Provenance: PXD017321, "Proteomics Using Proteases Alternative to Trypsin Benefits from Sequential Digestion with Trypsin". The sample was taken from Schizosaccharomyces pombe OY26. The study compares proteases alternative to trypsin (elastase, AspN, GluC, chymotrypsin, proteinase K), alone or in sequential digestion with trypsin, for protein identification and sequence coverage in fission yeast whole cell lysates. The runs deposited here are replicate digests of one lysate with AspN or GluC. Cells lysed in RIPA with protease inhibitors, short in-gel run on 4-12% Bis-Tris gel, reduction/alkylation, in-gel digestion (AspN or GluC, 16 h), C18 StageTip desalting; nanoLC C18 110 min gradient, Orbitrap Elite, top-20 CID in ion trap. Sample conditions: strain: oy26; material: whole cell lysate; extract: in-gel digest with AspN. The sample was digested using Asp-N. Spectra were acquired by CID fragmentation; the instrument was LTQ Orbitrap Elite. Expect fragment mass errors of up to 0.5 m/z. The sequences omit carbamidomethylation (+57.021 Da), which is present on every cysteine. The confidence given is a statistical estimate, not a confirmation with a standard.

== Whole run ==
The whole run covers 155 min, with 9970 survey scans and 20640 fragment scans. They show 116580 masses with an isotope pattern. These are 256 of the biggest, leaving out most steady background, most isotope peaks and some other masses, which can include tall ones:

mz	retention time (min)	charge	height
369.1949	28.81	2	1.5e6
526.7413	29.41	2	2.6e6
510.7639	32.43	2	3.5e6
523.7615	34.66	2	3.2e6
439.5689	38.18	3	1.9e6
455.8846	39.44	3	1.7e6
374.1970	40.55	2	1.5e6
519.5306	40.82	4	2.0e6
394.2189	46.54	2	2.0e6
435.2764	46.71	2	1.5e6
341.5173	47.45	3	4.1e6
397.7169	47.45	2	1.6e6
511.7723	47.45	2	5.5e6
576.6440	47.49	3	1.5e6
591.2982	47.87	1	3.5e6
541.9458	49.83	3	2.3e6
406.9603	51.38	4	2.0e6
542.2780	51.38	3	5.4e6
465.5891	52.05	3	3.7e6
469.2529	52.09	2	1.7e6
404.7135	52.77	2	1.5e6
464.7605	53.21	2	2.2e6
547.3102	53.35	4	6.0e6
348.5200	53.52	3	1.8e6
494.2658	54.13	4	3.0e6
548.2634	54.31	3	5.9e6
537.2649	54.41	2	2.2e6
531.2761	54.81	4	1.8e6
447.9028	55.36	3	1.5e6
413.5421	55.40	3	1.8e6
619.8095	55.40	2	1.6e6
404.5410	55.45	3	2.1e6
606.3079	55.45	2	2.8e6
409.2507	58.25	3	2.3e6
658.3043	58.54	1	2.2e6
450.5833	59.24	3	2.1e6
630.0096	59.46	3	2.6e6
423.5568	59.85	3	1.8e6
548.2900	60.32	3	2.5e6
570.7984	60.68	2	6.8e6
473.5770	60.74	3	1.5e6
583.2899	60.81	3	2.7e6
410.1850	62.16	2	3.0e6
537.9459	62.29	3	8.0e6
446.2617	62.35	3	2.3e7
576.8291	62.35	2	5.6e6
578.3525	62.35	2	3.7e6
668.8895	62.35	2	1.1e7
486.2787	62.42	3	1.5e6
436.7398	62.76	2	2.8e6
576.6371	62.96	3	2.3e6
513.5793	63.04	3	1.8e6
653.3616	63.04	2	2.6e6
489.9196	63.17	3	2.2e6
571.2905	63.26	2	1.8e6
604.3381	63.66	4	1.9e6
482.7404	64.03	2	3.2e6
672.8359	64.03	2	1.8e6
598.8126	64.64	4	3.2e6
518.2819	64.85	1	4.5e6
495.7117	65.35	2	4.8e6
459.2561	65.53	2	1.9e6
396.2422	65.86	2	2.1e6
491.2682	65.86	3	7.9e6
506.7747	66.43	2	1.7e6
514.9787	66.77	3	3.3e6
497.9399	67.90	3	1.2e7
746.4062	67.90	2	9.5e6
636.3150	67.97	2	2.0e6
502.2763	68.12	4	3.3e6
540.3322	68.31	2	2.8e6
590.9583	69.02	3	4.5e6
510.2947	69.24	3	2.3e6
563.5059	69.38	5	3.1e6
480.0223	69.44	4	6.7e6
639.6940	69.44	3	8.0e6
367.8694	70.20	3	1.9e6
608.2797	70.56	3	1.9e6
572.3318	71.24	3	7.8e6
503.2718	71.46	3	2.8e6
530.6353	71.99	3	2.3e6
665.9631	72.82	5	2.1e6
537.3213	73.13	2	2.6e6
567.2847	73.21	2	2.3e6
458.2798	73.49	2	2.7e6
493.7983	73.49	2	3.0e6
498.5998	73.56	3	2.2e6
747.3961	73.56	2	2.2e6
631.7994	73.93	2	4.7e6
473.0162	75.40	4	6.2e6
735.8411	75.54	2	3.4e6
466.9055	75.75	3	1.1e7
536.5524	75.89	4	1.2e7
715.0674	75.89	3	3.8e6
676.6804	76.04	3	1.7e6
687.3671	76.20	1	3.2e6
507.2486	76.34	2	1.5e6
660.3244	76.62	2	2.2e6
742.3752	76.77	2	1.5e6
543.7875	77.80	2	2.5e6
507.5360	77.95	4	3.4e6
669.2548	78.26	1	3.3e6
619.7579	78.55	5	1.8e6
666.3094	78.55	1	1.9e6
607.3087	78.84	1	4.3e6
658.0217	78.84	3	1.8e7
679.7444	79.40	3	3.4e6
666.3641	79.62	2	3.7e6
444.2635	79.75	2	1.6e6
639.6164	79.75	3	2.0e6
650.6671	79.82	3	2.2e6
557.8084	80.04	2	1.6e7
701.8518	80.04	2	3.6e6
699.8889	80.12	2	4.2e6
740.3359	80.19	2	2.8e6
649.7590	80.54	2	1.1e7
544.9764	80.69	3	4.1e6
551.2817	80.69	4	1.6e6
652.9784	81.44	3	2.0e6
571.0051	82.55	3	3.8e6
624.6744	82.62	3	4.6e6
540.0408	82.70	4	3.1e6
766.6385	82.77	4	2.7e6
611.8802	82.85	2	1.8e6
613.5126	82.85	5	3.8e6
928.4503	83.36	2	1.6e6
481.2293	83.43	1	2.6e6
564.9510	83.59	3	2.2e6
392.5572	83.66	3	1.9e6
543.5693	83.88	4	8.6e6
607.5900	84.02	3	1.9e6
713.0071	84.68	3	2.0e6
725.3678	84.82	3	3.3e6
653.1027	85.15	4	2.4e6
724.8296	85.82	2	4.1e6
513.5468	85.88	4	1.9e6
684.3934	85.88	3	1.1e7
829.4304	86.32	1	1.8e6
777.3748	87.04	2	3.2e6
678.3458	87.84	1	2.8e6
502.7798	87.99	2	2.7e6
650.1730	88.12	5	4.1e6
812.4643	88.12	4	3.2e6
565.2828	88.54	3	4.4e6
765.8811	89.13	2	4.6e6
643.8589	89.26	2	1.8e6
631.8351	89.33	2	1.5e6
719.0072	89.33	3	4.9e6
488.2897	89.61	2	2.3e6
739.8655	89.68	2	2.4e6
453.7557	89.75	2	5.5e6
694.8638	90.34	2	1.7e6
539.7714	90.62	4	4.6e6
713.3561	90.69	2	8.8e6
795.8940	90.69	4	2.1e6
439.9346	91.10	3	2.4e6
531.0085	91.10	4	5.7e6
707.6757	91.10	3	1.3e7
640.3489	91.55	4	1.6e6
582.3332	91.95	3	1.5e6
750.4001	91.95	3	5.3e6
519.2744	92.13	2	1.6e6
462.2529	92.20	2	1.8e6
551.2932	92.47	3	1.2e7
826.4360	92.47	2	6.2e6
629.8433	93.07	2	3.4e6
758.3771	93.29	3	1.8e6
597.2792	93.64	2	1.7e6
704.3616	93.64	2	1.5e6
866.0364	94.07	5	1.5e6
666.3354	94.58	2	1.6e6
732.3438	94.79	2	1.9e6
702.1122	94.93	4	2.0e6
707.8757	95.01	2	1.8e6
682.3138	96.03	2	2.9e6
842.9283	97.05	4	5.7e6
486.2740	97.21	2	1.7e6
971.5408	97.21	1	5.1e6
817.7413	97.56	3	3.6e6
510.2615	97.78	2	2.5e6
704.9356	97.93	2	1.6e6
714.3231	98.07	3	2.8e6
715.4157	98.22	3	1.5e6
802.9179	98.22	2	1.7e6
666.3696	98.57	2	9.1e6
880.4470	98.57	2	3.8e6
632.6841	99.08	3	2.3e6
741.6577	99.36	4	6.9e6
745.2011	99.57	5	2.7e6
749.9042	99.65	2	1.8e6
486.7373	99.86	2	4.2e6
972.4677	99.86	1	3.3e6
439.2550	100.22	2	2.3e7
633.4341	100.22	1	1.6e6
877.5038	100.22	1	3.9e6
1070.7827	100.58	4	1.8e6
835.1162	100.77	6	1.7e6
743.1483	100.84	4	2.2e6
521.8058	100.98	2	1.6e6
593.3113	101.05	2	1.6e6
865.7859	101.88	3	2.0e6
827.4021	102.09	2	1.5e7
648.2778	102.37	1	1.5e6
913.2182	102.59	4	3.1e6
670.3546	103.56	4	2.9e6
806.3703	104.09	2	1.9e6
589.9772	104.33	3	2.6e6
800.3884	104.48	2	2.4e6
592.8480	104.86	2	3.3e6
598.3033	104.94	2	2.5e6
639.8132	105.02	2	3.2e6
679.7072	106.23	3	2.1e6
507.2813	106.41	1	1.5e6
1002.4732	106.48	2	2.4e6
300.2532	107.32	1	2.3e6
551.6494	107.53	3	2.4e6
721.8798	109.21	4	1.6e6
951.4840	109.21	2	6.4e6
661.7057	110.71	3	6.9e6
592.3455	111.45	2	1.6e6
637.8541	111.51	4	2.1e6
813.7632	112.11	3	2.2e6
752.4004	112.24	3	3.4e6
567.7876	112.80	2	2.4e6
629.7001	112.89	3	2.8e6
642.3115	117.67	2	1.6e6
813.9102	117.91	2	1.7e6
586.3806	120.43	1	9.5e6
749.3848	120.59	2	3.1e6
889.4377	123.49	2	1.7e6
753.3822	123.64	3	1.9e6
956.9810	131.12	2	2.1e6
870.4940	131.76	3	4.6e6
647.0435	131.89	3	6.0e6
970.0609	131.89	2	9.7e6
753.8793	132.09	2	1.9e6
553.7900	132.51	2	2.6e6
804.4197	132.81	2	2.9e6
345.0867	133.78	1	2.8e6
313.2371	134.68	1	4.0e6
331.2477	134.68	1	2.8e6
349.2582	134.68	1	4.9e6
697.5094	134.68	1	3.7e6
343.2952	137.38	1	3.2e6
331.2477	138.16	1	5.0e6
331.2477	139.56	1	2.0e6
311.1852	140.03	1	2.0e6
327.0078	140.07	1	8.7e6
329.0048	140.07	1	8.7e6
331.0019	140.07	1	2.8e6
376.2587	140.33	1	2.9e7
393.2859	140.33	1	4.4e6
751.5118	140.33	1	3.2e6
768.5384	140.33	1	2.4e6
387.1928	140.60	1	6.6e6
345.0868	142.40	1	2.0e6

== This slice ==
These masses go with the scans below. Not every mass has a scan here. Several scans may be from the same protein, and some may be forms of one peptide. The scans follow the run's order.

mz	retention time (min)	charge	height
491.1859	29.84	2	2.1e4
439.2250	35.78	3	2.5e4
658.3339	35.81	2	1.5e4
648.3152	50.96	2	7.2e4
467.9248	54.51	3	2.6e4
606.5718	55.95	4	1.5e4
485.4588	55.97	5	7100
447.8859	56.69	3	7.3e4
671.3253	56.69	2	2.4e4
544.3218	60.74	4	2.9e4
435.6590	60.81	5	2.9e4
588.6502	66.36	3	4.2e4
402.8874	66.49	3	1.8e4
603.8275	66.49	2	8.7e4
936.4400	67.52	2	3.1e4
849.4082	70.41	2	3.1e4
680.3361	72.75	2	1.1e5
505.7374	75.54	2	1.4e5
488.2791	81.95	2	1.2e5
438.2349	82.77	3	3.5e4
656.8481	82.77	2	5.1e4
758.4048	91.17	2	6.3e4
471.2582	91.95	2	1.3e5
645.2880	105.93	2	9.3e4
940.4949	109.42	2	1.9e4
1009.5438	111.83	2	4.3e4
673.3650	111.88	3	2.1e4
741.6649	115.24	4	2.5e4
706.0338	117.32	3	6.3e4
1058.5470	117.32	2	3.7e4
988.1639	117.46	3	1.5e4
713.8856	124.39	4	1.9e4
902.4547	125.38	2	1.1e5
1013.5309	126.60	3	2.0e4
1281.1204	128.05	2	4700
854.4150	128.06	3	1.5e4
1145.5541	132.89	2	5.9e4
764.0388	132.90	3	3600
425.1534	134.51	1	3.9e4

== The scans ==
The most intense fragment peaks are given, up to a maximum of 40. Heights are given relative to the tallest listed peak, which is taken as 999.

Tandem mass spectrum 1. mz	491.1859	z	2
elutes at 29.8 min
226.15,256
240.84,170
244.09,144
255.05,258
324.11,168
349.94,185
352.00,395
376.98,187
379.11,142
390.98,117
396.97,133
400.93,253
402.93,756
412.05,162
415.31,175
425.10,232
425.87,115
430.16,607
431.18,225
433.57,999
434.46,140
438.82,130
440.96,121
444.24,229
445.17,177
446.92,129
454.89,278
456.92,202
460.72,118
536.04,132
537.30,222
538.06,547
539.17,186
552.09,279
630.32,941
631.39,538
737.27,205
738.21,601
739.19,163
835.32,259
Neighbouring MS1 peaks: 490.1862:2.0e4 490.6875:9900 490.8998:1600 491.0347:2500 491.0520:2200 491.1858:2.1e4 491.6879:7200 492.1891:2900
Peak annotations: none made
Shortlist: no reliable match

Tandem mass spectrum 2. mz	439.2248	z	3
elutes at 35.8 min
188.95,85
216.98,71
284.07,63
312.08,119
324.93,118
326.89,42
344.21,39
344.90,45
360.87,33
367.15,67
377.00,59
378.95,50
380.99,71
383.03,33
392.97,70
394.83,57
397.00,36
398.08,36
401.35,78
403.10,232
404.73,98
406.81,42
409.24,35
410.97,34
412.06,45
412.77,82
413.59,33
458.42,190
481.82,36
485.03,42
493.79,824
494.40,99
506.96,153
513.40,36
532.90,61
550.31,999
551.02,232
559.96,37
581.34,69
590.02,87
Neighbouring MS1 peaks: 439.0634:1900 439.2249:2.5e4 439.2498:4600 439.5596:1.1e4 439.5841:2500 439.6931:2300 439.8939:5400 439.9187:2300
Peak annotations: y6²⁺ (344.21), y8²⁺ +NN (458.42), y9²⁺ +A (493.79), y10²⁺ +L (550.31), b2 +DT (216.98), b3-H2O (312.08)
Shortlist:
1. DTLANNPDARTK	99%
Source protein: Isocitrate dehydrogenase [NAD] subunit 2, mitochondrial (idh2, Q9USP8)

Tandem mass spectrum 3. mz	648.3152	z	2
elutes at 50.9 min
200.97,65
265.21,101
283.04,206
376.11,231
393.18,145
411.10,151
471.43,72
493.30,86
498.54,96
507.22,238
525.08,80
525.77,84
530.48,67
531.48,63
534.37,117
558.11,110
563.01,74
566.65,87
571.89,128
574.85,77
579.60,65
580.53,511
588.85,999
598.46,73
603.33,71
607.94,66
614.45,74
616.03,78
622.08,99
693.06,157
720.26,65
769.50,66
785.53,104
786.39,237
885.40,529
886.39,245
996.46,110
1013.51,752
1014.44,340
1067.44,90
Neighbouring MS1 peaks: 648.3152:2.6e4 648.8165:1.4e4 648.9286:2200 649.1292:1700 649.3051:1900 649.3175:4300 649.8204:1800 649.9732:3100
Peak annotations: y2 +YT (283.04), y3 +Q (411.10), y10 (1067.44), y10²⁺ (534.37), b6 (558.11), b8 +NN (786.39), b9 +V (885.40), b10 +Q (1013.51), b10²⁺ (507.22), b11²⁺ +Y (588.85), y3-H2O (393.18), y6-H2O (720.26), b10-NH3 (996.46), a2 (200.97), b9 13C (886.39), b10 13C (1014.44)
Shortlist:
1. DLGGKSNNVQYT	99%
Source protein: Isocitrate dehydrogenase [NAD] subunit 2, mitochondrial (idh2, Q9USP8)

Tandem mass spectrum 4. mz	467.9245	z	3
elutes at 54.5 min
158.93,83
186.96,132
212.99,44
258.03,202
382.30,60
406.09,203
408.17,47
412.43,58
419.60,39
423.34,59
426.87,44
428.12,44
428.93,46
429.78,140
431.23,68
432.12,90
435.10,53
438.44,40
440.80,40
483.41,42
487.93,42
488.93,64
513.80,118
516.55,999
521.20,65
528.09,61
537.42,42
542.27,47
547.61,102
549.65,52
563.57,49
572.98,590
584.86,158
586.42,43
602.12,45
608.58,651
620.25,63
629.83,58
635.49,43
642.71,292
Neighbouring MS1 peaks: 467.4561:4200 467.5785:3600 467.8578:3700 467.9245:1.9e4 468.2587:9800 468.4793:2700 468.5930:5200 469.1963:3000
Peak annotations: y5 (620.25), y7²⁺ +LK (431.23), y9²⁺ +GI (516.55), y10²⁺ +I (572.98), y11²⁺ +A (608.58), y11³⁺ (406.09), y12³⁺ +A (429.78), b2 +DA (186.96), b3 +A (258.03), b5 +IG (428.12), a2 (158.93)
Shortlist:
1. DAAIGILKHAQQH	99%
Source protein: Serine/threonine-protein kinase tor2 (tor2, Q9Y7K2)

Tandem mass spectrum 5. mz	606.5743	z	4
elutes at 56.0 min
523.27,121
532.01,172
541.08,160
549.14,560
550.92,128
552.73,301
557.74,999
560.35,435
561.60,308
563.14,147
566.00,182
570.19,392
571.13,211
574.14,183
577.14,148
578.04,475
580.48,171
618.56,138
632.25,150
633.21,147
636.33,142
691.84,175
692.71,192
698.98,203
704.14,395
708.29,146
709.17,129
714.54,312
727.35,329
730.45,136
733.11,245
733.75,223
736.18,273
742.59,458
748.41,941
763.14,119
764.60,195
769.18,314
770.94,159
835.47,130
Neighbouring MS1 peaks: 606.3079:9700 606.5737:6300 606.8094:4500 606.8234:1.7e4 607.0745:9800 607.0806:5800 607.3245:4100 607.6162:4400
Peak annotations: y12²⁺ (618.56), y13²⁺ +F (691.84), y14²⁺ +L (748.41), b12²⁺ (698.98), b13²⁺ +Q (763.14)
Shortlist:
1. DAKLEQENLFHAQGAKPQKAVT	90%
Source protein: Transcription elongation factor S-II (tfs1, P49373)

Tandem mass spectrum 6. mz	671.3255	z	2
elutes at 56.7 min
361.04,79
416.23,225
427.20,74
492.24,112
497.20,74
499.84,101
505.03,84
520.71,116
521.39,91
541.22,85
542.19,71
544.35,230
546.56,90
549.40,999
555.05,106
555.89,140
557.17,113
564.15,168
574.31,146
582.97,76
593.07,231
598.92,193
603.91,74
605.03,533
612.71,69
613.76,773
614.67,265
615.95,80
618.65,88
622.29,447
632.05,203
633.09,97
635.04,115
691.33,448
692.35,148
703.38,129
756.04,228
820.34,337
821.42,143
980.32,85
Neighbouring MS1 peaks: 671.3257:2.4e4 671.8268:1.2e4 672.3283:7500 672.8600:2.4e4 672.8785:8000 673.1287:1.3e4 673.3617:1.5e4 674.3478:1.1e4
Peak annotations: y4 (416.23), y5 +K (544.35), y6 +F (691.33), y7 +E (820.34), y8²⁺ +Y (492.24), y9²⁺ +G (520.71), y10²⁺ +G (549.40), y11²⁺ +E (613.76), b11²⁺ (612.71), b11-H2O²⁺ (603.91), y6 13C (692.35), y7 13C (821.42)
Shortlist:
1. DEGGYEFKRAAV	99%
Source protein: Probable coatomer subunit gamma (sec21, P87140)

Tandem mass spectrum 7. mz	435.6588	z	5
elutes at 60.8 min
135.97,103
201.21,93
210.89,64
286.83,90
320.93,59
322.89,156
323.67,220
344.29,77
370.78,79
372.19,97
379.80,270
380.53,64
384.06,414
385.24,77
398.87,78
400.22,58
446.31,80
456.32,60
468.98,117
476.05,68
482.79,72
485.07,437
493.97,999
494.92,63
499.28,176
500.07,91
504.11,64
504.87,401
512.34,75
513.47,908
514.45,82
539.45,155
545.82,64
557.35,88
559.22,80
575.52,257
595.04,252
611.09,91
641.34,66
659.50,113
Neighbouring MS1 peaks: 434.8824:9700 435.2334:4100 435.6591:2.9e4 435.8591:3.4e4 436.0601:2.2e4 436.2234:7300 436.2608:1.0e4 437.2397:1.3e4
Peak annotations: y4 (446.31), y5 +L (559.22), y6²⁺ +K (344.29), y7²⁺ +A (379.80), y9²⁺ +EV (493.97), y10²⁺ +Y (575.52), y10³⁺ (384.06), y11²⁺ +A (611.09), b4 (456.32), b6 +GK (641.34), b11²⁺ (595.04), b12²⁺ +E (659.50), b15³⁺ +VAK (539.45), y3-NH3 (372.19), a2 (201.21), b10²⁺ or b5 (513.47), imm(Y) (135.97)
Shortlist:
1. DIRAGKVITAYEVAKLGKNK	99%
Source protein: Protein sds23/moc1 (sds23, Q09826)

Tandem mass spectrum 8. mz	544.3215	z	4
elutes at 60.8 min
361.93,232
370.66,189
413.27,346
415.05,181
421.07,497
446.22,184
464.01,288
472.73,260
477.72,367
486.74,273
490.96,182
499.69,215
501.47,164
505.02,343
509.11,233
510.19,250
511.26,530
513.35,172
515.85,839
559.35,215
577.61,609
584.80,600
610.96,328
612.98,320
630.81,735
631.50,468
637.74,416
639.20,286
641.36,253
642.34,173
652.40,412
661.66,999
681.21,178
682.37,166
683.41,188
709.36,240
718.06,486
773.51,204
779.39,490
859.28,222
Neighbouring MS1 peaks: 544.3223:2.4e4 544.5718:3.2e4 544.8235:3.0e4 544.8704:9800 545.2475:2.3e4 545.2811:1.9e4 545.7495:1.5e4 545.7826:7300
The same neutral mass as scan 7, in a different charge state and at about the same time. Recurring here: scan 7's b6, y4, y5 and y11²⁺.
Peak annotations: y4 (446.22), y5 +L (559.35), y11²⁺ (610.96), y12²⁺ +T (661.66), y13²⁺ +I (718.06), b6 (641.36), b9²⁺ +VIT (477.72), b5 or b10²⁺ (513.35)
Shortlist:
1. DIRAGKVITAYEVAKLGKNK	90%
Source protein: Protein sds23/moc1 (sds23, Q09826)

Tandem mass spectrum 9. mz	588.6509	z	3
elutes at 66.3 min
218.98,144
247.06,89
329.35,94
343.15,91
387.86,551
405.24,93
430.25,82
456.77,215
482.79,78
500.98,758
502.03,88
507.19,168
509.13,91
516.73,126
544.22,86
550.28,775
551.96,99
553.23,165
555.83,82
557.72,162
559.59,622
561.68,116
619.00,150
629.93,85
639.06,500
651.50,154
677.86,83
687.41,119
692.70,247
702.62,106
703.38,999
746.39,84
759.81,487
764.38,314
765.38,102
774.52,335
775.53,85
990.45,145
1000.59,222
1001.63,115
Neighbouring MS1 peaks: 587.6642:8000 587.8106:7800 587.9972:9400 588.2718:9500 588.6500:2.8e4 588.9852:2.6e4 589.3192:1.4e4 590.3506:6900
Peak annotations: y4 (430.25), y5 +E (559.59), y6 +K (687.41), y7 +S (774.52), y7²⁺ (387.86), y9 +PE (1000.59), y9²⁺ (500.98), y10²⁺ +I (557.72), y11²⁺ +Y (639.06), y12²⁺ +K (703.38), y13²⁺ +I (759.81), b2 +DM (247.06), b5 +IKY (651.50), b6 +I (764.38), b8 +PE (990.45), y11-H2O²⁺ (629.93), a2 (218.98), b6 13C (765.38), y7 13C (775.53), y9 13C (1001.63)
Shortlist:
1. DMIKYIPESKERALA	99%
Source protein: Probable coatomer subunit gamma (sec21, P87140)

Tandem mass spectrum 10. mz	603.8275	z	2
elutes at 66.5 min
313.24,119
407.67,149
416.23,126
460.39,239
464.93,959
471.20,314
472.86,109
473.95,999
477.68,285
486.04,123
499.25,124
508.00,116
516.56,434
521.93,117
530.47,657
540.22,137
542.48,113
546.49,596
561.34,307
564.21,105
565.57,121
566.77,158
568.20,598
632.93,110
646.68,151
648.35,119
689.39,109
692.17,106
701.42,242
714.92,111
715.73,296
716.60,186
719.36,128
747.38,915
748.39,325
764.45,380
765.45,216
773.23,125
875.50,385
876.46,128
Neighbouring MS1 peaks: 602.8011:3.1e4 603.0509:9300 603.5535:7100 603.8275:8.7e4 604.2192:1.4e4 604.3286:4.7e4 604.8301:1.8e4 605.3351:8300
Peak annotations: y4 (460.39), y10²⁺ (546.49), b5 (561.34), b6 +S (648.35), b7 +V (747.38), b8 +K (875.50), b9²⁺ +A (473.95), b10²⁺ +L (530.47), b7 13C (748.39), b8 13C (876.46)
Shortlist:
1. DRAAFSVKALE	99%
Source protein: Probable coatomer subunit gamma (sec21, P87140)

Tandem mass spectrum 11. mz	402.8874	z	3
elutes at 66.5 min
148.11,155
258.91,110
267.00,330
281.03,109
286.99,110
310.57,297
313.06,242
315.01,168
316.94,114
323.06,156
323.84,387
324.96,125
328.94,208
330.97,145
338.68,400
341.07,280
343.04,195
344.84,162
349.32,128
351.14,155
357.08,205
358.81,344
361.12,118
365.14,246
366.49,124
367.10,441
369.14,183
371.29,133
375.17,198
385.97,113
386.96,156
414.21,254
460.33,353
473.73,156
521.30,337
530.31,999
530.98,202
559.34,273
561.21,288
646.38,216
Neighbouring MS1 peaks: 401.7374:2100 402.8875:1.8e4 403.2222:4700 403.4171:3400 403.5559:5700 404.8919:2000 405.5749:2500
The same neutral mass as scan 10, in a different charge state and at about the same time. The peaks in common include that scan's b5, b9²⁺, b10²⁺ and y4.
Peak annotations: y1 +E (148.11), y4 +KAL (460.33), y5 +V (559.34), y6 +S (646.38), y6²⁺ (323.84), b4 (414.21), b5 +F (561.21), b9²⁺ (473.73), b10²⁺ +L (530.31), b10-H2O²⁺ (521.30)
Shortlist:
1. DRAAFSVKALE	99%
Source protein: Probable coatomer subunit gamma (sec21, P87140)

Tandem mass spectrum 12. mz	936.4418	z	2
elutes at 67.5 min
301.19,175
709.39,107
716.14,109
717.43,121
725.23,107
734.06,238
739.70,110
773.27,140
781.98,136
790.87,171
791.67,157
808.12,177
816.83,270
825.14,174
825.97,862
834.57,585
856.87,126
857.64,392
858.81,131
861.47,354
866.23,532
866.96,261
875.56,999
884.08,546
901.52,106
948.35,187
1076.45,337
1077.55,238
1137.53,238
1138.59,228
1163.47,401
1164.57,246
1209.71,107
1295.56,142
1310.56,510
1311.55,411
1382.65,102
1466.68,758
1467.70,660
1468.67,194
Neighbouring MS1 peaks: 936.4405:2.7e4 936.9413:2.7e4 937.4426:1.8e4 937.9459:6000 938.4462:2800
Peak annotations: y7 (709.39), y11 (1137.53), y13 +SA (1295.56), y14 +S (1382.65), b10 (948.35), b11 +Q (1076.45), b12 +S (1163.47), b13 +F (1310.56), b15 +GV (1466.68), b15²⁺ (734.06), b16²⁺ +N (790.87), b17²⁺ +S (834.57), b18²⁺ or y18-H2O²⁺ (884.08), b11 13C (1077.55), b12 13C (1164.57), b13 13C (1311.55), b15 13C (1467.70)
Shortlist:
1. SSDSLSSAGRQSFGVNSVS	99%
Source protein: Protein sds23/moc1 (sds23, Q09826)

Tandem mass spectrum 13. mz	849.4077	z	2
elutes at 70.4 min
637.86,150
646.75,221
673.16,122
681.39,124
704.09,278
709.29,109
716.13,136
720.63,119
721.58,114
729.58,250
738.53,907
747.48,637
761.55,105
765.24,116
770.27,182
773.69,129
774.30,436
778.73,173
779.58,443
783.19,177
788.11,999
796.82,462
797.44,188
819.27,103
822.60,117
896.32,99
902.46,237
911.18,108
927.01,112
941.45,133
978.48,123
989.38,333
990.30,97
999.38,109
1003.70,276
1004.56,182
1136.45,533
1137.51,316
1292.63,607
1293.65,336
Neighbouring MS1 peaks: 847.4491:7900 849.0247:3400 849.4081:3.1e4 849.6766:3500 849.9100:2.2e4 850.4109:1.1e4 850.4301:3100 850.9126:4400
Against scan 12, this peptide measures about 174.07 Da lighter. The peaks in common include that scan's y7 and y11. Shifted by that mass: scan 12's b10 to 774.30 (b8 here), b11 to 902.46 (b9 here), b12 to 989.38 (b10 here), b13 to 1136.45 (b11 here), b15 to 1292.63 (b13 here).
Peak annotations: y7 (709.29), y11 (1137.51), b8 (774.30), b9 +Q (902.46), b10 +S (989.38), b11 +F (1136.45), b13 +GV (1292.63), b13²⁺ (646.75), b15²⁺ +NS (747.48), b16²⁺ +V (796.82), b10 13C (990.30), b13 13C (1293.65)
Shortlist:
1. DSLSSAGRQSFGVNSVS	99%
Source protein: Protein sds23/moc1 (sds23, Q09826)

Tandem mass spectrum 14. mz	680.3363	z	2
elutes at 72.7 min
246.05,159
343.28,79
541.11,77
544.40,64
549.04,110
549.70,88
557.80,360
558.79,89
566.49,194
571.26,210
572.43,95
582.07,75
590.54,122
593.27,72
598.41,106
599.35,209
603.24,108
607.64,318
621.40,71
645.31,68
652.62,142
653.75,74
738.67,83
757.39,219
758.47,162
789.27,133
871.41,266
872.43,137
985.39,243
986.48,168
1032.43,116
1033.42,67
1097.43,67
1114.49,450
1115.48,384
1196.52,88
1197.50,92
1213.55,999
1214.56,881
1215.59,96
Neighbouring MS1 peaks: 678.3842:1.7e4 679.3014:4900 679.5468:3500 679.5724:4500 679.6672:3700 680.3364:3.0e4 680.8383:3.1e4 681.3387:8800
Peak annotations: y2 +VQ (246.05), y5 +NNE (603.24), y6 +W (789.27), y8 +SR (1032.43), y9²⁺ +V (566.49), b5 (571.26), b6 +W (757.39), b7 +N (871.41), b8 +N (985.39), b9 +E (1114.49), b9²⁺ (557.80), b10 +V (1213.55), b10²⁺ (607.64), b9-NH3 (1097.43), b10-NH3 (1196.52), b5 13C (572.43), b7 13C (872.43), b8 13C (986.48), y8 13C (1033.42), b9 13C (1115.48), b10 13C (1214.56)
Shortlist:
1. DIVSRWNNEVQ	99%
Source protein: Probable coatomer subunit gamma (sec21, P87140)

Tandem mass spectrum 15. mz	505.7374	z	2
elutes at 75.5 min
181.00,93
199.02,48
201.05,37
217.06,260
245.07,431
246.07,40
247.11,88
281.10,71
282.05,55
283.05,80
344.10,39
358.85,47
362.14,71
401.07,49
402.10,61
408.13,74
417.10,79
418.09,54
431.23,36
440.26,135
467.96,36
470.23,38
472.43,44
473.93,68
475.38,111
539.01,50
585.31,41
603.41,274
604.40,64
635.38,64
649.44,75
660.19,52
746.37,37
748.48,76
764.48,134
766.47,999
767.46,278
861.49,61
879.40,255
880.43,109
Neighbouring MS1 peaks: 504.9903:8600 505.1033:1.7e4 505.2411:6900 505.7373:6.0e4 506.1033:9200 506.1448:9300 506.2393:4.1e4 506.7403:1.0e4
Peak annotations: y2 +DL (247.11), y3 +D (362.14), y4 +I (475.38), y5 +K (603.41), y6 +Y (766.47), b2 +DE (245.07), b3 +Y (408.13), b5 +KI (649.44), b6 +D (764.48), b7 +D (879.40), b7²⁺ (440.26), y3-H2O (344.10), y5-H2O (585.31), y6-H2O (748.48), b6-H2O (746.37), b7-H2O (861.49), a2 (217.06), y5 13C (604.40), y6 13C (767.46), b7 13C (880.43)
Shortlist:
1. DEYKIDDL	99%
Source protein: Probable coatomer subunit gamma (sec21, P87140)

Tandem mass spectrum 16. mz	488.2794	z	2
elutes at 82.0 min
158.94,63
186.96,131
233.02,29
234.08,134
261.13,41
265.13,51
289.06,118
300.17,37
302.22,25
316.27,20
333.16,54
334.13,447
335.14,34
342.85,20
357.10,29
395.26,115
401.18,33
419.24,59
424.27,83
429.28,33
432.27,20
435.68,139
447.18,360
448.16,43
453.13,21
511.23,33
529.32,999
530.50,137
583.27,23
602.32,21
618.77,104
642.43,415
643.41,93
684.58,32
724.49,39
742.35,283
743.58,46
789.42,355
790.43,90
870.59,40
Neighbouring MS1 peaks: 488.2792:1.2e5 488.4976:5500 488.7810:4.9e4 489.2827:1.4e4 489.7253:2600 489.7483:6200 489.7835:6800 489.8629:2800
Peak annotations: y2 +KS (234.08), y3 +V (333.16), y4 +V (432.27), y5 +P (529.32), y5²⁺ (265.13), y6 +L (642.43), y7 +F (789.42), y7²⁺ (395.26), b2 +DA (186.96), b3 +F (334.13), b4 +L (447.18), b7 +PVV (742.35), b8 +K (870.59), b8²⁺ (435.68), y5-H2O (511.23), b4-H2O (429.28), b7-H2O (724.49), a2 (158.94), a4 (419.24), b4 13C (448.16), y5 13C (530.50), y6 13C (643.41), y7 13C (790.43)
Shortlist:
1. DAFLPVVKS	99%
Source protein: Probable coatomer subunit gamma (sec21, P87140)

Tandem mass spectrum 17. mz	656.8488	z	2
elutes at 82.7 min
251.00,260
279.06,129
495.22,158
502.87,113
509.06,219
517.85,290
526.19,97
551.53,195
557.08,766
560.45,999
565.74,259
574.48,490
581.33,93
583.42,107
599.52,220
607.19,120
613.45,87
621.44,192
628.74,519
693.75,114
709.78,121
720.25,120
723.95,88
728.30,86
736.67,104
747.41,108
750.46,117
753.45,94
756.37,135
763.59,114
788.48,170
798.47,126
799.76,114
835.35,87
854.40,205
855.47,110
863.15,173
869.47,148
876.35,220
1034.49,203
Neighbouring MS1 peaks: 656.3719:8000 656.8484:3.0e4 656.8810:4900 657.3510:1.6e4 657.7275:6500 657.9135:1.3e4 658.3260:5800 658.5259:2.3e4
Peak annotations: y7 (835.35), y9 +AK (1034.49), y10²⁺ +Y (599.52), b6 (747.41), b7 +E (876.35), b10²⁺ +SAI (574.48), a2 (251.00), y2 or b2 (279.06), y9²⁺ or b9²⁺ (517.85)
Shortlist:
1. DYAKRIESAIF	99%
Source protein: Isocitrate dehydrogenase [NAD] subunit 2, mitochondrial (idh2, Q9USP8)

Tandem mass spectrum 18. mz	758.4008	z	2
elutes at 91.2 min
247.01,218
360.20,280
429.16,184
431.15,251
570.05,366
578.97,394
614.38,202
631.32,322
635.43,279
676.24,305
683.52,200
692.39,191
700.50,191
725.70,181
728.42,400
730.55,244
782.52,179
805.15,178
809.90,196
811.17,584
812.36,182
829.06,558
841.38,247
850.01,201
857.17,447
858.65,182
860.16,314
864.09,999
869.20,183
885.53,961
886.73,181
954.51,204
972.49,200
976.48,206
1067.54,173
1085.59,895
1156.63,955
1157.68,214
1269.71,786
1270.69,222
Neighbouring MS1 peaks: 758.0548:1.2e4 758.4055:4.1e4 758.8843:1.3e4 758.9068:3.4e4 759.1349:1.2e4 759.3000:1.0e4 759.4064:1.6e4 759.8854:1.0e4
Peak annotations: y2 +NN (247.01), y3 +L (360.20), y4 +A (431.15), y6 +SL (631.32), y8 +VQ (858.65), b4 (429.16), b8 (885.53), b9 +S (972.49), b10 +L (1085.59), b11 +A (1156.63), b11²⁺ (578.97), b12 +L (1269.71), b12²⁺ (635.43), y6-NH3 (614.38), y8-NH3 (841.38), b9-H2O (954.51), b10-H2O (1067.54), b11 13C (1157.68), b12 13C (1270.69)
Shortlist:
1. DELAKTVQSLALNN	98%
Source protein: N-terminal acetyltransferase A complex catalytic subunit ard1 (ard1, Q9UTI3)

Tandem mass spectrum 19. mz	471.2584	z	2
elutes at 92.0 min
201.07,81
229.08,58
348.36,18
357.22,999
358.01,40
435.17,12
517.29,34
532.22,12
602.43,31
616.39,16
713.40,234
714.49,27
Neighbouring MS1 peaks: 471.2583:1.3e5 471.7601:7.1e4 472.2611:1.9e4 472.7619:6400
Peak annotations: y4 (517.29), y6 +PV (713.40), y6²⁺ (357.22), b2 +DI (229.08), a2 (201.07), y6 13C (714.49)
Shortlist:
1. DIPVTFLH	90%
Source protein: Protein sds23/moc1 (sds23, Q09826)

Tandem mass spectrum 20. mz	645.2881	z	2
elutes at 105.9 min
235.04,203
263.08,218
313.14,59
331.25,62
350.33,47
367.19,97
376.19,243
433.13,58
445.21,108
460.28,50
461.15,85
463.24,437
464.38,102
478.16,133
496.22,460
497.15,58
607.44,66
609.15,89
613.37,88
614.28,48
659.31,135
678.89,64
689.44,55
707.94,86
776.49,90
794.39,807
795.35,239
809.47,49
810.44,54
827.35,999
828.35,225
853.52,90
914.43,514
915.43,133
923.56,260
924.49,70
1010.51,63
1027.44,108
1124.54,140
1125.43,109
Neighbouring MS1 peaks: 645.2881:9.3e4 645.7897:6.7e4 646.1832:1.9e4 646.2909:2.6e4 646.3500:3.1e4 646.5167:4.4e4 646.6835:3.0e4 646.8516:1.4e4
Peak annotations: y3 +SNF (367.19), y4 +E (496.22), y5 +Y (659.31), y7 +PA (827.35), y8 +S (914.43), y9 +I (1027.44), b2 +DF (263.08), b3 +I (376.19), b4 +S (463.24), b7 +PAY (794.39), b8 +E (923.56), b10 +SN (1124.54), y4-H2O (478.16), y7-H2O (809.47), y7-NH3 (810.44), b4-H2O (445.21), b6-H2O (613.37), a2 (235.04), b4 13C (464.38), y4 13C (497.15), b7 13C (795.35), y7 13C (828.35), y8 13C (915.43), b8 13C (924.49), b10 13C (1125.43)
Shortlist:
1. DFISPAYESNF	99%
Source protein: Probable coatomer subunit gamma (sec21, P87140)

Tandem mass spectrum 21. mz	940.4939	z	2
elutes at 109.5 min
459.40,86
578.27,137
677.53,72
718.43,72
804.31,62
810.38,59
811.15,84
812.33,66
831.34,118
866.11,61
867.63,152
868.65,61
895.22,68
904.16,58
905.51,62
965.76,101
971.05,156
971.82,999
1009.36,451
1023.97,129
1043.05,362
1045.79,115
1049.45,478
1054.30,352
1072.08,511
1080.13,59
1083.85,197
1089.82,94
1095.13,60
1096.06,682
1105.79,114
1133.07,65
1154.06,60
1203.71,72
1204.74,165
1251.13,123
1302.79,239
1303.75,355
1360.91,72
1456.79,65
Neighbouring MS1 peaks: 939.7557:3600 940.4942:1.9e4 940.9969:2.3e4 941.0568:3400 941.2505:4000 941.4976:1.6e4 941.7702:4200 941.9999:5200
Peak annotations: y5 (578.27), y6 +V (677.53), y8 +EV (905.51), b12 (1203.71), b13 +V (1302.79), b15 +GP (1456.79)
Shortlist:
1. DILGAASHPIEVVGPYIE	90%
Source protein: Probable cytosine deaminase (SPCC965.14c, O59834)

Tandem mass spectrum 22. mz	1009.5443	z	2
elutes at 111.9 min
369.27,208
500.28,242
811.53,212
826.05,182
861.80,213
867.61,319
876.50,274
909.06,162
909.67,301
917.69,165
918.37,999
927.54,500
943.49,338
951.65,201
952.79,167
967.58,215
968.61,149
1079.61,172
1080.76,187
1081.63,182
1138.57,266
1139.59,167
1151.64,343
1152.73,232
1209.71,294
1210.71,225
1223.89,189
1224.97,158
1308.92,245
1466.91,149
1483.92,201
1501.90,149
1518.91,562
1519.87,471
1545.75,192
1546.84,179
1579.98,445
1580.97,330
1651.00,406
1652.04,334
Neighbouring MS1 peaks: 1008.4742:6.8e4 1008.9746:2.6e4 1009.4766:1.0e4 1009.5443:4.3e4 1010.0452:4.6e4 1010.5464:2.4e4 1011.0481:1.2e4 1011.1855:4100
Peak annotations: y11 (1138.57), y12 +A (1209.71), y13 +V (1308.92), y15 +PI (1518.91), b5 (500.28), b10 (951.65), b11 +K (1079.61), b13 +GS (1223.89), b15 +NE (1466.91), b16 +I (1579.98), b17 +A (1651.00), b17²⁺ (826.05), b18²⁺ +T (876.50), y15-NH3 (1501.90), b4-H2O (369.27), y11 13C (1139.59), y12 13C (1210.71), b13 13C (1224.97), y15 13C (1519.87), b16 13C (1580.97), b17 13C (1652.04)
Shortlist:
1. DLSALPIVAAKGSNEIATTF	99%
Source protein: Protein sds23/moc1 (sds23, Q09826)

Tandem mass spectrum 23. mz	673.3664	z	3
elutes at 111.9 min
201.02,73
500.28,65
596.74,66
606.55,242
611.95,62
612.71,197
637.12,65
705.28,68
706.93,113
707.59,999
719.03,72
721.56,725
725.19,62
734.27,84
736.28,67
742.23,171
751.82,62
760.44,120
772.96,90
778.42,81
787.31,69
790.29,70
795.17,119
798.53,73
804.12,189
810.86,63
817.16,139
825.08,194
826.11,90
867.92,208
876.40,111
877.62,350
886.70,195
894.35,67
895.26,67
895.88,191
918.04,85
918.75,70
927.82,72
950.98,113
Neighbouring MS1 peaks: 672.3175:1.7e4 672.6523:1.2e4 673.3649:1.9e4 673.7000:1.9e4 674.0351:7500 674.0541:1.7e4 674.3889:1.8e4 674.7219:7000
Peak annotations: y7 (795.17), y18²⁺ (895.88), b5 (500.28), b13²⁺ (612.71), b15²⁺ +NE (734.27), b18²⁺ +IAT (876.40), y7-NH3 (778.42), y18-H2O²⁺ (886.70), b19-H2O²⁺ (918.04), a2 (201.02), b18-H2O²⁺ or b18-NH3²⁺ (867.92)
Shortlist:
1. DLSALPIVAAKGSNEIATTF	90%
Source protein: Protein sds23/moc1 (sds23, Q09826)

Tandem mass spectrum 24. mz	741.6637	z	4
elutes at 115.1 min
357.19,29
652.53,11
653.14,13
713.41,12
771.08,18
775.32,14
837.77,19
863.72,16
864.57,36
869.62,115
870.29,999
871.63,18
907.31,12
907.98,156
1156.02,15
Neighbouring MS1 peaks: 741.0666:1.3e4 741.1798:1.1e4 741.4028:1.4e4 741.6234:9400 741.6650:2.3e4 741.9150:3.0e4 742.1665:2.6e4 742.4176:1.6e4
Peak annotations: y23³⁺ (870.29), y24³⁺ +I (907.98), b3 +DKI (357.19)
Shortlist:
1. DKIPSLPALERSLVIYISERKFGQGF	60%
Source protein: Probable coatomer subunit gamma (sec21, P87140), if the peptide is right

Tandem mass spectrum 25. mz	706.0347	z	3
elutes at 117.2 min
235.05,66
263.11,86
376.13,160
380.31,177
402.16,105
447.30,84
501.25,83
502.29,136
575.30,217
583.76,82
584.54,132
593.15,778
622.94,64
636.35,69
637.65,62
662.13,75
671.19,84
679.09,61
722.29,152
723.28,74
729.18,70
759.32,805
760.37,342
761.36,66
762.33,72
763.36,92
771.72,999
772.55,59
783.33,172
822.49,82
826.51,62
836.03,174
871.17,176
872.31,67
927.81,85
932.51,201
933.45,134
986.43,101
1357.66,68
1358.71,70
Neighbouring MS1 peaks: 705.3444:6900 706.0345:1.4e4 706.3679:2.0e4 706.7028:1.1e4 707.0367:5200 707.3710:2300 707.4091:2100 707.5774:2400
Peak annotations: y5 (662.13), y6 +P (759.32), y6²⁺ (380.31), y8 +NL (986.43), y10²⁺ +PT (593.15), y15²⁺ (871.17), y16²⁺ +L (927.81), b2 +DF (263.11), b3 +L (376.13), b4 +A (447.30), b6 +QF (722.29), b8 +PI (932.51), b11²⁺ +PTN (622.94), b12 +L (1357.66), y10-H2O²⁺ (583.76), y14-H2O²⁺ (826.51), a2 (235.05), y4 or b5 (575.30), y13²⁺ or b14²⁺ (771.72), b6 13C (723.28), y6 13C (760.37), b8 13C (933.45), b12 13C (1358.71)
Shortlist:
1. DFLAQFPIPTNLPSNKWQ	99%
Source protein: Protein sds23/moc1 (sds23, Q09826)

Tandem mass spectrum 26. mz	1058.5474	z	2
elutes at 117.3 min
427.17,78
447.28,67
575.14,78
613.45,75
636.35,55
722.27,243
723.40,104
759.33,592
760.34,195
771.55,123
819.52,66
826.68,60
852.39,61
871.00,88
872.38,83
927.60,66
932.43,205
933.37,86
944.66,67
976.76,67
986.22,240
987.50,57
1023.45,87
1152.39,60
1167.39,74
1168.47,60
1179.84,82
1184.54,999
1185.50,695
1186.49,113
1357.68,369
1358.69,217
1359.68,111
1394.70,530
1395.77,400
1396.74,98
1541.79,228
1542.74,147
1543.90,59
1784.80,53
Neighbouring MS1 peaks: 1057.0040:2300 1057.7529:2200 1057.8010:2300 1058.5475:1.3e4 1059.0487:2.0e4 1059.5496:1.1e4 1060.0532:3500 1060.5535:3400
The same neutral mass as scan 25, at another charge and at about the same time. The peaks in common include that scan's b4, b6, b8, b12, y6, y15²⁺ and y16²⁺.
Peak annotations: y6 (759.33), y7 +L (872.38), y10 +PTN (1184.54), y12 +PI (1394.70), y13 +F (1541.79), y13²⁺ (771.55), y15²⁺ +AQ (871.00), y16²⁺ +L (927.60), b4 (447.28), b6 +QF (722.27), b7 +P (819.52), b8 +I (932.43), b12 (1357.68), y10-NH3 (1167.39), b6 13C (723.40), y6 13C (760.34), b8 13C (933.37), y10-NH3 13C (1168.47), y10 13C (1185.50), b12 13C (1358.69), y12 13C (1395.77), y13 13C (1542.74)
Shortlist:
1. DFLAQFPIPTNLPSNKWQ	99%
Source protein: Protein sds23/moc1 (sds23, Q09826)

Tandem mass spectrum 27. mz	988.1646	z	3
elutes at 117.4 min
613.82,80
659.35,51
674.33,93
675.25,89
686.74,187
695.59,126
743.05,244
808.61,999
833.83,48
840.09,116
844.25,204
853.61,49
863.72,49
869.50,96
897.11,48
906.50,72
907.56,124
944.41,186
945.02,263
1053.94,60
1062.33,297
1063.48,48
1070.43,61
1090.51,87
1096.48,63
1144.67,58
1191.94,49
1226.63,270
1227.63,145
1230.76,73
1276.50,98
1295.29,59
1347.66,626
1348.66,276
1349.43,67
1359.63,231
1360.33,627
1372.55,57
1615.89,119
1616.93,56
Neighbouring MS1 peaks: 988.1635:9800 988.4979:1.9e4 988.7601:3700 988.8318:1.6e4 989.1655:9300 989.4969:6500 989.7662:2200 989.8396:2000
Peak annotations: y5 (659.35), y10 (1226.63), y10²⁺ (613.82), y11²⁺ +Y (695.59), y13 +PE (1615.89), y13²⁺ (808.61), y17³⁺ (686.74), y19²⁺ +CA (1144.67), b8 (906.50), b11 +KEL (1276.50), b12 +A (1347.66), b12²⁺ (674.33), b19²⁺ (1096.48), b21²⁺ +LR (1230.76), b22²⁺ +E (1295.29), b23²⁺ +E (1359.63), y11-NH3 (1372.55), y14²⁺ or y21³⁺ (844.25), y10 13C (1227.63), b12 13C (1348.66), y13 13C (1616.93)
Shortlist:
1. DGLFLECAKELAPEYPDIELREEIL	90%
Source protein: Isocitrate dehydrogenase [NAD] subunit 2, mitochondrial (idh2, Q9USP8)

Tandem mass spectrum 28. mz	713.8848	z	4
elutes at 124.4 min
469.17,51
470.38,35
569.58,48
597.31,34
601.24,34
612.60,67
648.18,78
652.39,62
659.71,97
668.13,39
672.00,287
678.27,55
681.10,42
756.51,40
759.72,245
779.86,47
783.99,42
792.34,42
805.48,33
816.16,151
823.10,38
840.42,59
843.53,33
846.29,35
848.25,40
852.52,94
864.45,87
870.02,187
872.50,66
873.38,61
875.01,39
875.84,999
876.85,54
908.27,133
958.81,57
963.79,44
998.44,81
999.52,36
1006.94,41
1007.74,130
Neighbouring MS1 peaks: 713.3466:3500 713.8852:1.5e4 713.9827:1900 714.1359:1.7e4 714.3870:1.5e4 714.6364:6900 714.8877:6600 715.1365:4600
Peak annotations: y6 (756.51), y14²⁺ (816.16), y15²⁺ +L (872.50), y16²⁺ +A (908.27), y18³⁺ +PT (672.00), y25³⁺ (875.84), b9 (840.42), b14-H2O²⁺ or y11²⁺ (659.71), y13²⁺ or b16-H2O²⁺ (759.72), b18-H2O²⁺ or y7-NH3 (852.52), y18-H2O²⁺ or y18-NH3²⁺ (998.44)
Shortlist:
1. DIAGKGLANPTALLLSSVMMLKHMNLN	90%
Source protein: Isocitrate dehydrogenase [NAD] subunit 2, mitochondrial (idh2, Q9USP8)

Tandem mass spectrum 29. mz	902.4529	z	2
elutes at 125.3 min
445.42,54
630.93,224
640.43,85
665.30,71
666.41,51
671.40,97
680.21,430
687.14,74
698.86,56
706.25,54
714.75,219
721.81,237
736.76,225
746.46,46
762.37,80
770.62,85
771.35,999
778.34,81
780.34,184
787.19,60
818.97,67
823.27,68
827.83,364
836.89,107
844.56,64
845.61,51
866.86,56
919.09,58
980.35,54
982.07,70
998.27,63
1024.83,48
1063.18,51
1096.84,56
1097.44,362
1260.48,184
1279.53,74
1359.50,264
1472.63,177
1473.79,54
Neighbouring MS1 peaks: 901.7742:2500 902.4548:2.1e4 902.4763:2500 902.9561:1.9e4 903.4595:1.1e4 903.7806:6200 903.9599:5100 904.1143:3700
Peak annotations: y4 (445.42), b9 (998.27), b10 +V (1097.44), b11 +Y (1260.48), b11²⁺ (630.93), b12 +V (1359.50), b13 +L (1472.63), b13²⁺ (736.76), b14²⁺ +S (780.34), b15²⁺ +L (836.89), b9-H2O (980.35), b14-H2O²⁺ (771.35), b15-H2O²⁺ (827.83), y12-H2O²⁺ or b12-H2O²⁺ (671.40), b12²⁺ or y12²⁺ (680.21), b13 13C (1473.79)
Shortlist:
1. DSLEHEASEVYVLSLL	98%
Source protein: Probable coatomer subunit gamma (sec21, P87140)

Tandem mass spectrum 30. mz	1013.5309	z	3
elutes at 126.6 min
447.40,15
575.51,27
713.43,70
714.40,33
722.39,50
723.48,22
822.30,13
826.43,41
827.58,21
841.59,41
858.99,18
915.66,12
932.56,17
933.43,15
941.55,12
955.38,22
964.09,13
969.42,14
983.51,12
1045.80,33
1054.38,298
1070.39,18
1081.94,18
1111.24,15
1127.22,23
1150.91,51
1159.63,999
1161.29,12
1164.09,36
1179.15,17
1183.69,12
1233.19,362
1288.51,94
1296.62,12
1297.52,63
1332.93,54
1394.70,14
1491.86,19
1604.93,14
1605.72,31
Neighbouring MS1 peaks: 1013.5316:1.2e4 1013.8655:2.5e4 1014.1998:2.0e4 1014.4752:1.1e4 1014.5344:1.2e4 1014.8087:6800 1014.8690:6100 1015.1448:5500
Compared with scan 25, the neutral mass is about 922.49 Da heavier. Shared peaks include scan 25's b6. Moved by the same mass, divided by the ion's charge: scan 25's y6²⁺ to 841.59 (y14²⁺ here), y10²⁺ to 1054.38 (y18²⁺ here).
Peak annotations: y6 (713.43), y7 +I (826.43), y14²⁺ (841.59), y16²⁺ +NL (955.38), y18²⁺ +PT (1054.38), b5 (575.51), b6 +F (722.39), b20²⁺ (1164.09), y22-NH3²⁺ (1288.51), y6 13C (714.40), b6 13C (723.48), y7 13C (827.58)
Shortlist:
1. DFLAQFPIPTNLPSNKWQDIPVTFLH	90%
Source protein: Protein sds23/moc1 (sds23, Q09826)

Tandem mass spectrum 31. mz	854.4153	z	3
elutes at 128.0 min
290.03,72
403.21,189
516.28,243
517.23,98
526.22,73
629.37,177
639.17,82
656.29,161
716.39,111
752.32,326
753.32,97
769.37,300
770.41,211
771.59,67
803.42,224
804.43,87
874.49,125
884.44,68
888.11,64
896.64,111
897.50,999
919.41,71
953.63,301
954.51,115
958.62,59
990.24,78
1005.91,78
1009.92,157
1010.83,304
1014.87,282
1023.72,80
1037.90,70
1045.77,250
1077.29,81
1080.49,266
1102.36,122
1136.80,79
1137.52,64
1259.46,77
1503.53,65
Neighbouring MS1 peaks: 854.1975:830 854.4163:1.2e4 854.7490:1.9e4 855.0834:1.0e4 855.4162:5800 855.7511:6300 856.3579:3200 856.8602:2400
Peak annotations: y2 +DR (290.03), y3 +I (403.21), y4 +L (516.28), y5 +I (629.37), y6 +S (716.39), y7 +S (803.42), y8 +A (874.49), y16²⁺ (896.64), y17²⁺ +I (953.63), y18²⁺ +L (1009.92), y19²⁺ +A (1045.77), y20²⁺ +I (1102.36), b6 (656.29), b7 +I (769.37), b8 +D (884.44), b19²⁺ (1023.72), b20²⁺ +L (1080.49), b21²⁺ +I (1136.80), y16-H2O²⁺ (888.11), b5-NH3 (526.22), b6-NH3 (639.17), b7-NH3 (752.32), y4 13C (517.23), b7-NH3 13C (753.32), y7 13C (804.43)
Shortlist:
1. DNEIALIDPETSMEEASSILIDR	99%
Source protein: Protein sds23/moc1 (sds23, Q09826)

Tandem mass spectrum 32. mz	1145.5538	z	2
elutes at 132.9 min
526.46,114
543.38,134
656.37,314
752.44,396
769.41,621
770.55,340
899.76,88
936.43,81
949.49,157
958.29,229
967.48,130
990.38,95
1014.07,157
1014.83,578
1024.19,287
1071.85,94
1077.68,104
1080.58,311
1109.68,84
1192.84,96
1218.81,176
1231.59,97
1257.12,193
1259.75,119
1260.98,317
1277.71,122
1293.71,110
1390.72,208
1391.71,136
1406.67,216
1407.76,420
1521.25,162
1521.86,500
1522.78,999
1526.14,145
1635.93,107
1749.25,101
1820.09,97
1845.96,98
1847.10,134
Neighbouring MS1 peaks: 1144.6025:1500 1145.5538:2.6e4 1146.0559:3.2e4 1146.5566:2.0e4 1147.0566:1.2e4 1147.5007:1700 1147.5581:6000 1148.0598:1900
Peak annotations: y13 (1406.67), y14 +D (1521.86), b5 (543.38), b6 +L (656.37), b7 +I (769.41), b17 (1845.96), b7-NH3 (752.44), b7 13C (770.55), b17 13C (1847.10)
Shortlist:
1. DNEIALIDPETSMEEASSILI	90%
Source protein: Protein sds23/moc1 (sds23, Q09826)

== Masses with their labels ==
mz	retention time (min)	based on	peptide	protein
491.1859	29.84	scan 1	unlabelled	-
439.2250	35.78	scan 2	DTLANNPDARTK	idh2
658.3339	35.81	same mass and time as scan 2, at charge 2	DTLANNPDARTK	idh2
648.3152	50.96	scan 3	DLGGKSNNVQYT	idh2
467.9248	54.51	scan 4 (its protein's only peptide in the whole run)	DAAIGILKHAQQH	tor2 (rests on one peptide)
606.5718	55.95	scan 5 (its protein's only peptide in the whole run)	DAKLEQENLFHAQGAKPQKAVT	tfs1 (rests on one peptide)
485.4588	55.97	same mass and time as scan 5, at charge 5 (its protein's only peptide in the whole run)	DAKLEQENLFHAQGAKPQKAVT	tfs1 (rests on one peptide)
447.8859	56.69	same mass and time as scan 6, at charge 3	DEGGYEFKRAAV	sec21
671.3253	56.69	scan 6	DEGGYEFKRAAV	sec21
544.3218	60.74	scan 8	DIRAGKVITAYEVAKLGKNK	sds23
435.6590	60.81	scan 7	DIRAGKVITAYEVAKLGKNK	sds23
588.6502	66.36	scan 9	DMIKYIPESKERALA	sec21
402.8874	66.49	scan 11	DRAAFSVKALE	sec21
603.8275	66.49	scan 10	DRAAFSVKALE	sec21
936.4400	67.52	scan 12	SSDSLSSAGRQSFGVNSVS	sds23
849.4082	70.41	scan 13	DSLSSAGRQSFGVNSVS	sds23
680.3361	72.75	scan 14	DIVSRWNNEVQ	sec21
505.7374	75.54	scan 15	DEYKIDDL	sec21
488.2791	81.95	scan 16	DAFLPVVKS	sec21
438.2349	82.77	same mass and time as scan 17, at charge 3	DYAKRIESAIF	idh2
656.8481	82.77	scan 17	DYAKRIESAIF	idh2
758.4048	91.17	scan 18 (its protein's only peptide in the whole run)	DELAKTVQSLALNN	ard1 (rests on one peptide)
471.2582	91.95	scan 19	DIPVTFLH	sds23
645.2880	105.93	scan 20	DFISPAYESNF	sec21
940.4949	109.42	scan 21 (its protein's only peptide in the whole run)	DILGAASHPIEVVGPYIE	SPCC965.14c (rests on one peptide)
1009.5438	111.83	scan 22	DLSALPIVAAKGSNEIATTF	sds23
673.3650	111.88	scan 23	DLSALPIVAAKGSNEIATTF	sds23
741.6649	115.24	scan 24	DKIPSLPALERSLVIYISERKFGQGF (uncertain)	sec21, if the peptide is right
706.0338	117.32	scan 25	DFLAQFPIPTNLPSNKWQ	sds23
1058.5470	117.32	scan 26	DFLAQFPIPTNLPSNKWQ	sds23
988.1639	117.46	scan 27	DGLFLECAKELAPEYPDIELREEIL	idh2
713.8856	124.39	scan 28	DIAGKGLANPTALLLSSVMMLKHMNLN	idh2
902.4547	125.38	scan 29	DSLEHEASEVYVLSLL	sec21
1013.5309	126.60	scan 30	DFLAQFPIPTNLPSNKWQDIPVTFLH	sds23
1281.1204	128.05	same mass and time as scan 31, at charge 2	DNEIALIDPETSMEEASSILIDR	sds23
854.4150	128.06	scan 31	DNEIALIDPETSMEEASSILIDR	sds23
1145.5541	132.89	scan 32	DNEIALIDPETSMEEASSILI	sds23
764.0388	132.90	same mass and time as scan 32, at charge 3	DNEIALIDPETSMEEASSILI	sds23
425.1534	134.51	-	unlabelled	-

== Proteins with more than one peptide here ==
- Scans 2, 3, 17, 27 and 28: 5 peptides of Isocitrate dehydrogenase [NAD] subunit 2, mitochondrial (idh2, Q9USP8). These scans cover residues 222-246 and 310-371 of its 379 residues.
- Scans 6, 9, 10, 11, 14, 15, 16, 20 and 29: 8 peptides of Probable coatomer subunit gamma (sec21, P87140). These scans cover residues 169-179, 427-438, 443-457, 548-558, 561-569, 780-787, 793-803 and 808-823 of its 905 residues. Scan 24 may belong here too.
- Scans 7, 8, 12, 13, 19, 22, 23, 25, 26, 30, 31 and 32: 9 peptides of Protein sds23/moc1 (sds23, Q09826). These scans cover residues 7-94 and 123-142 of its 408 residues.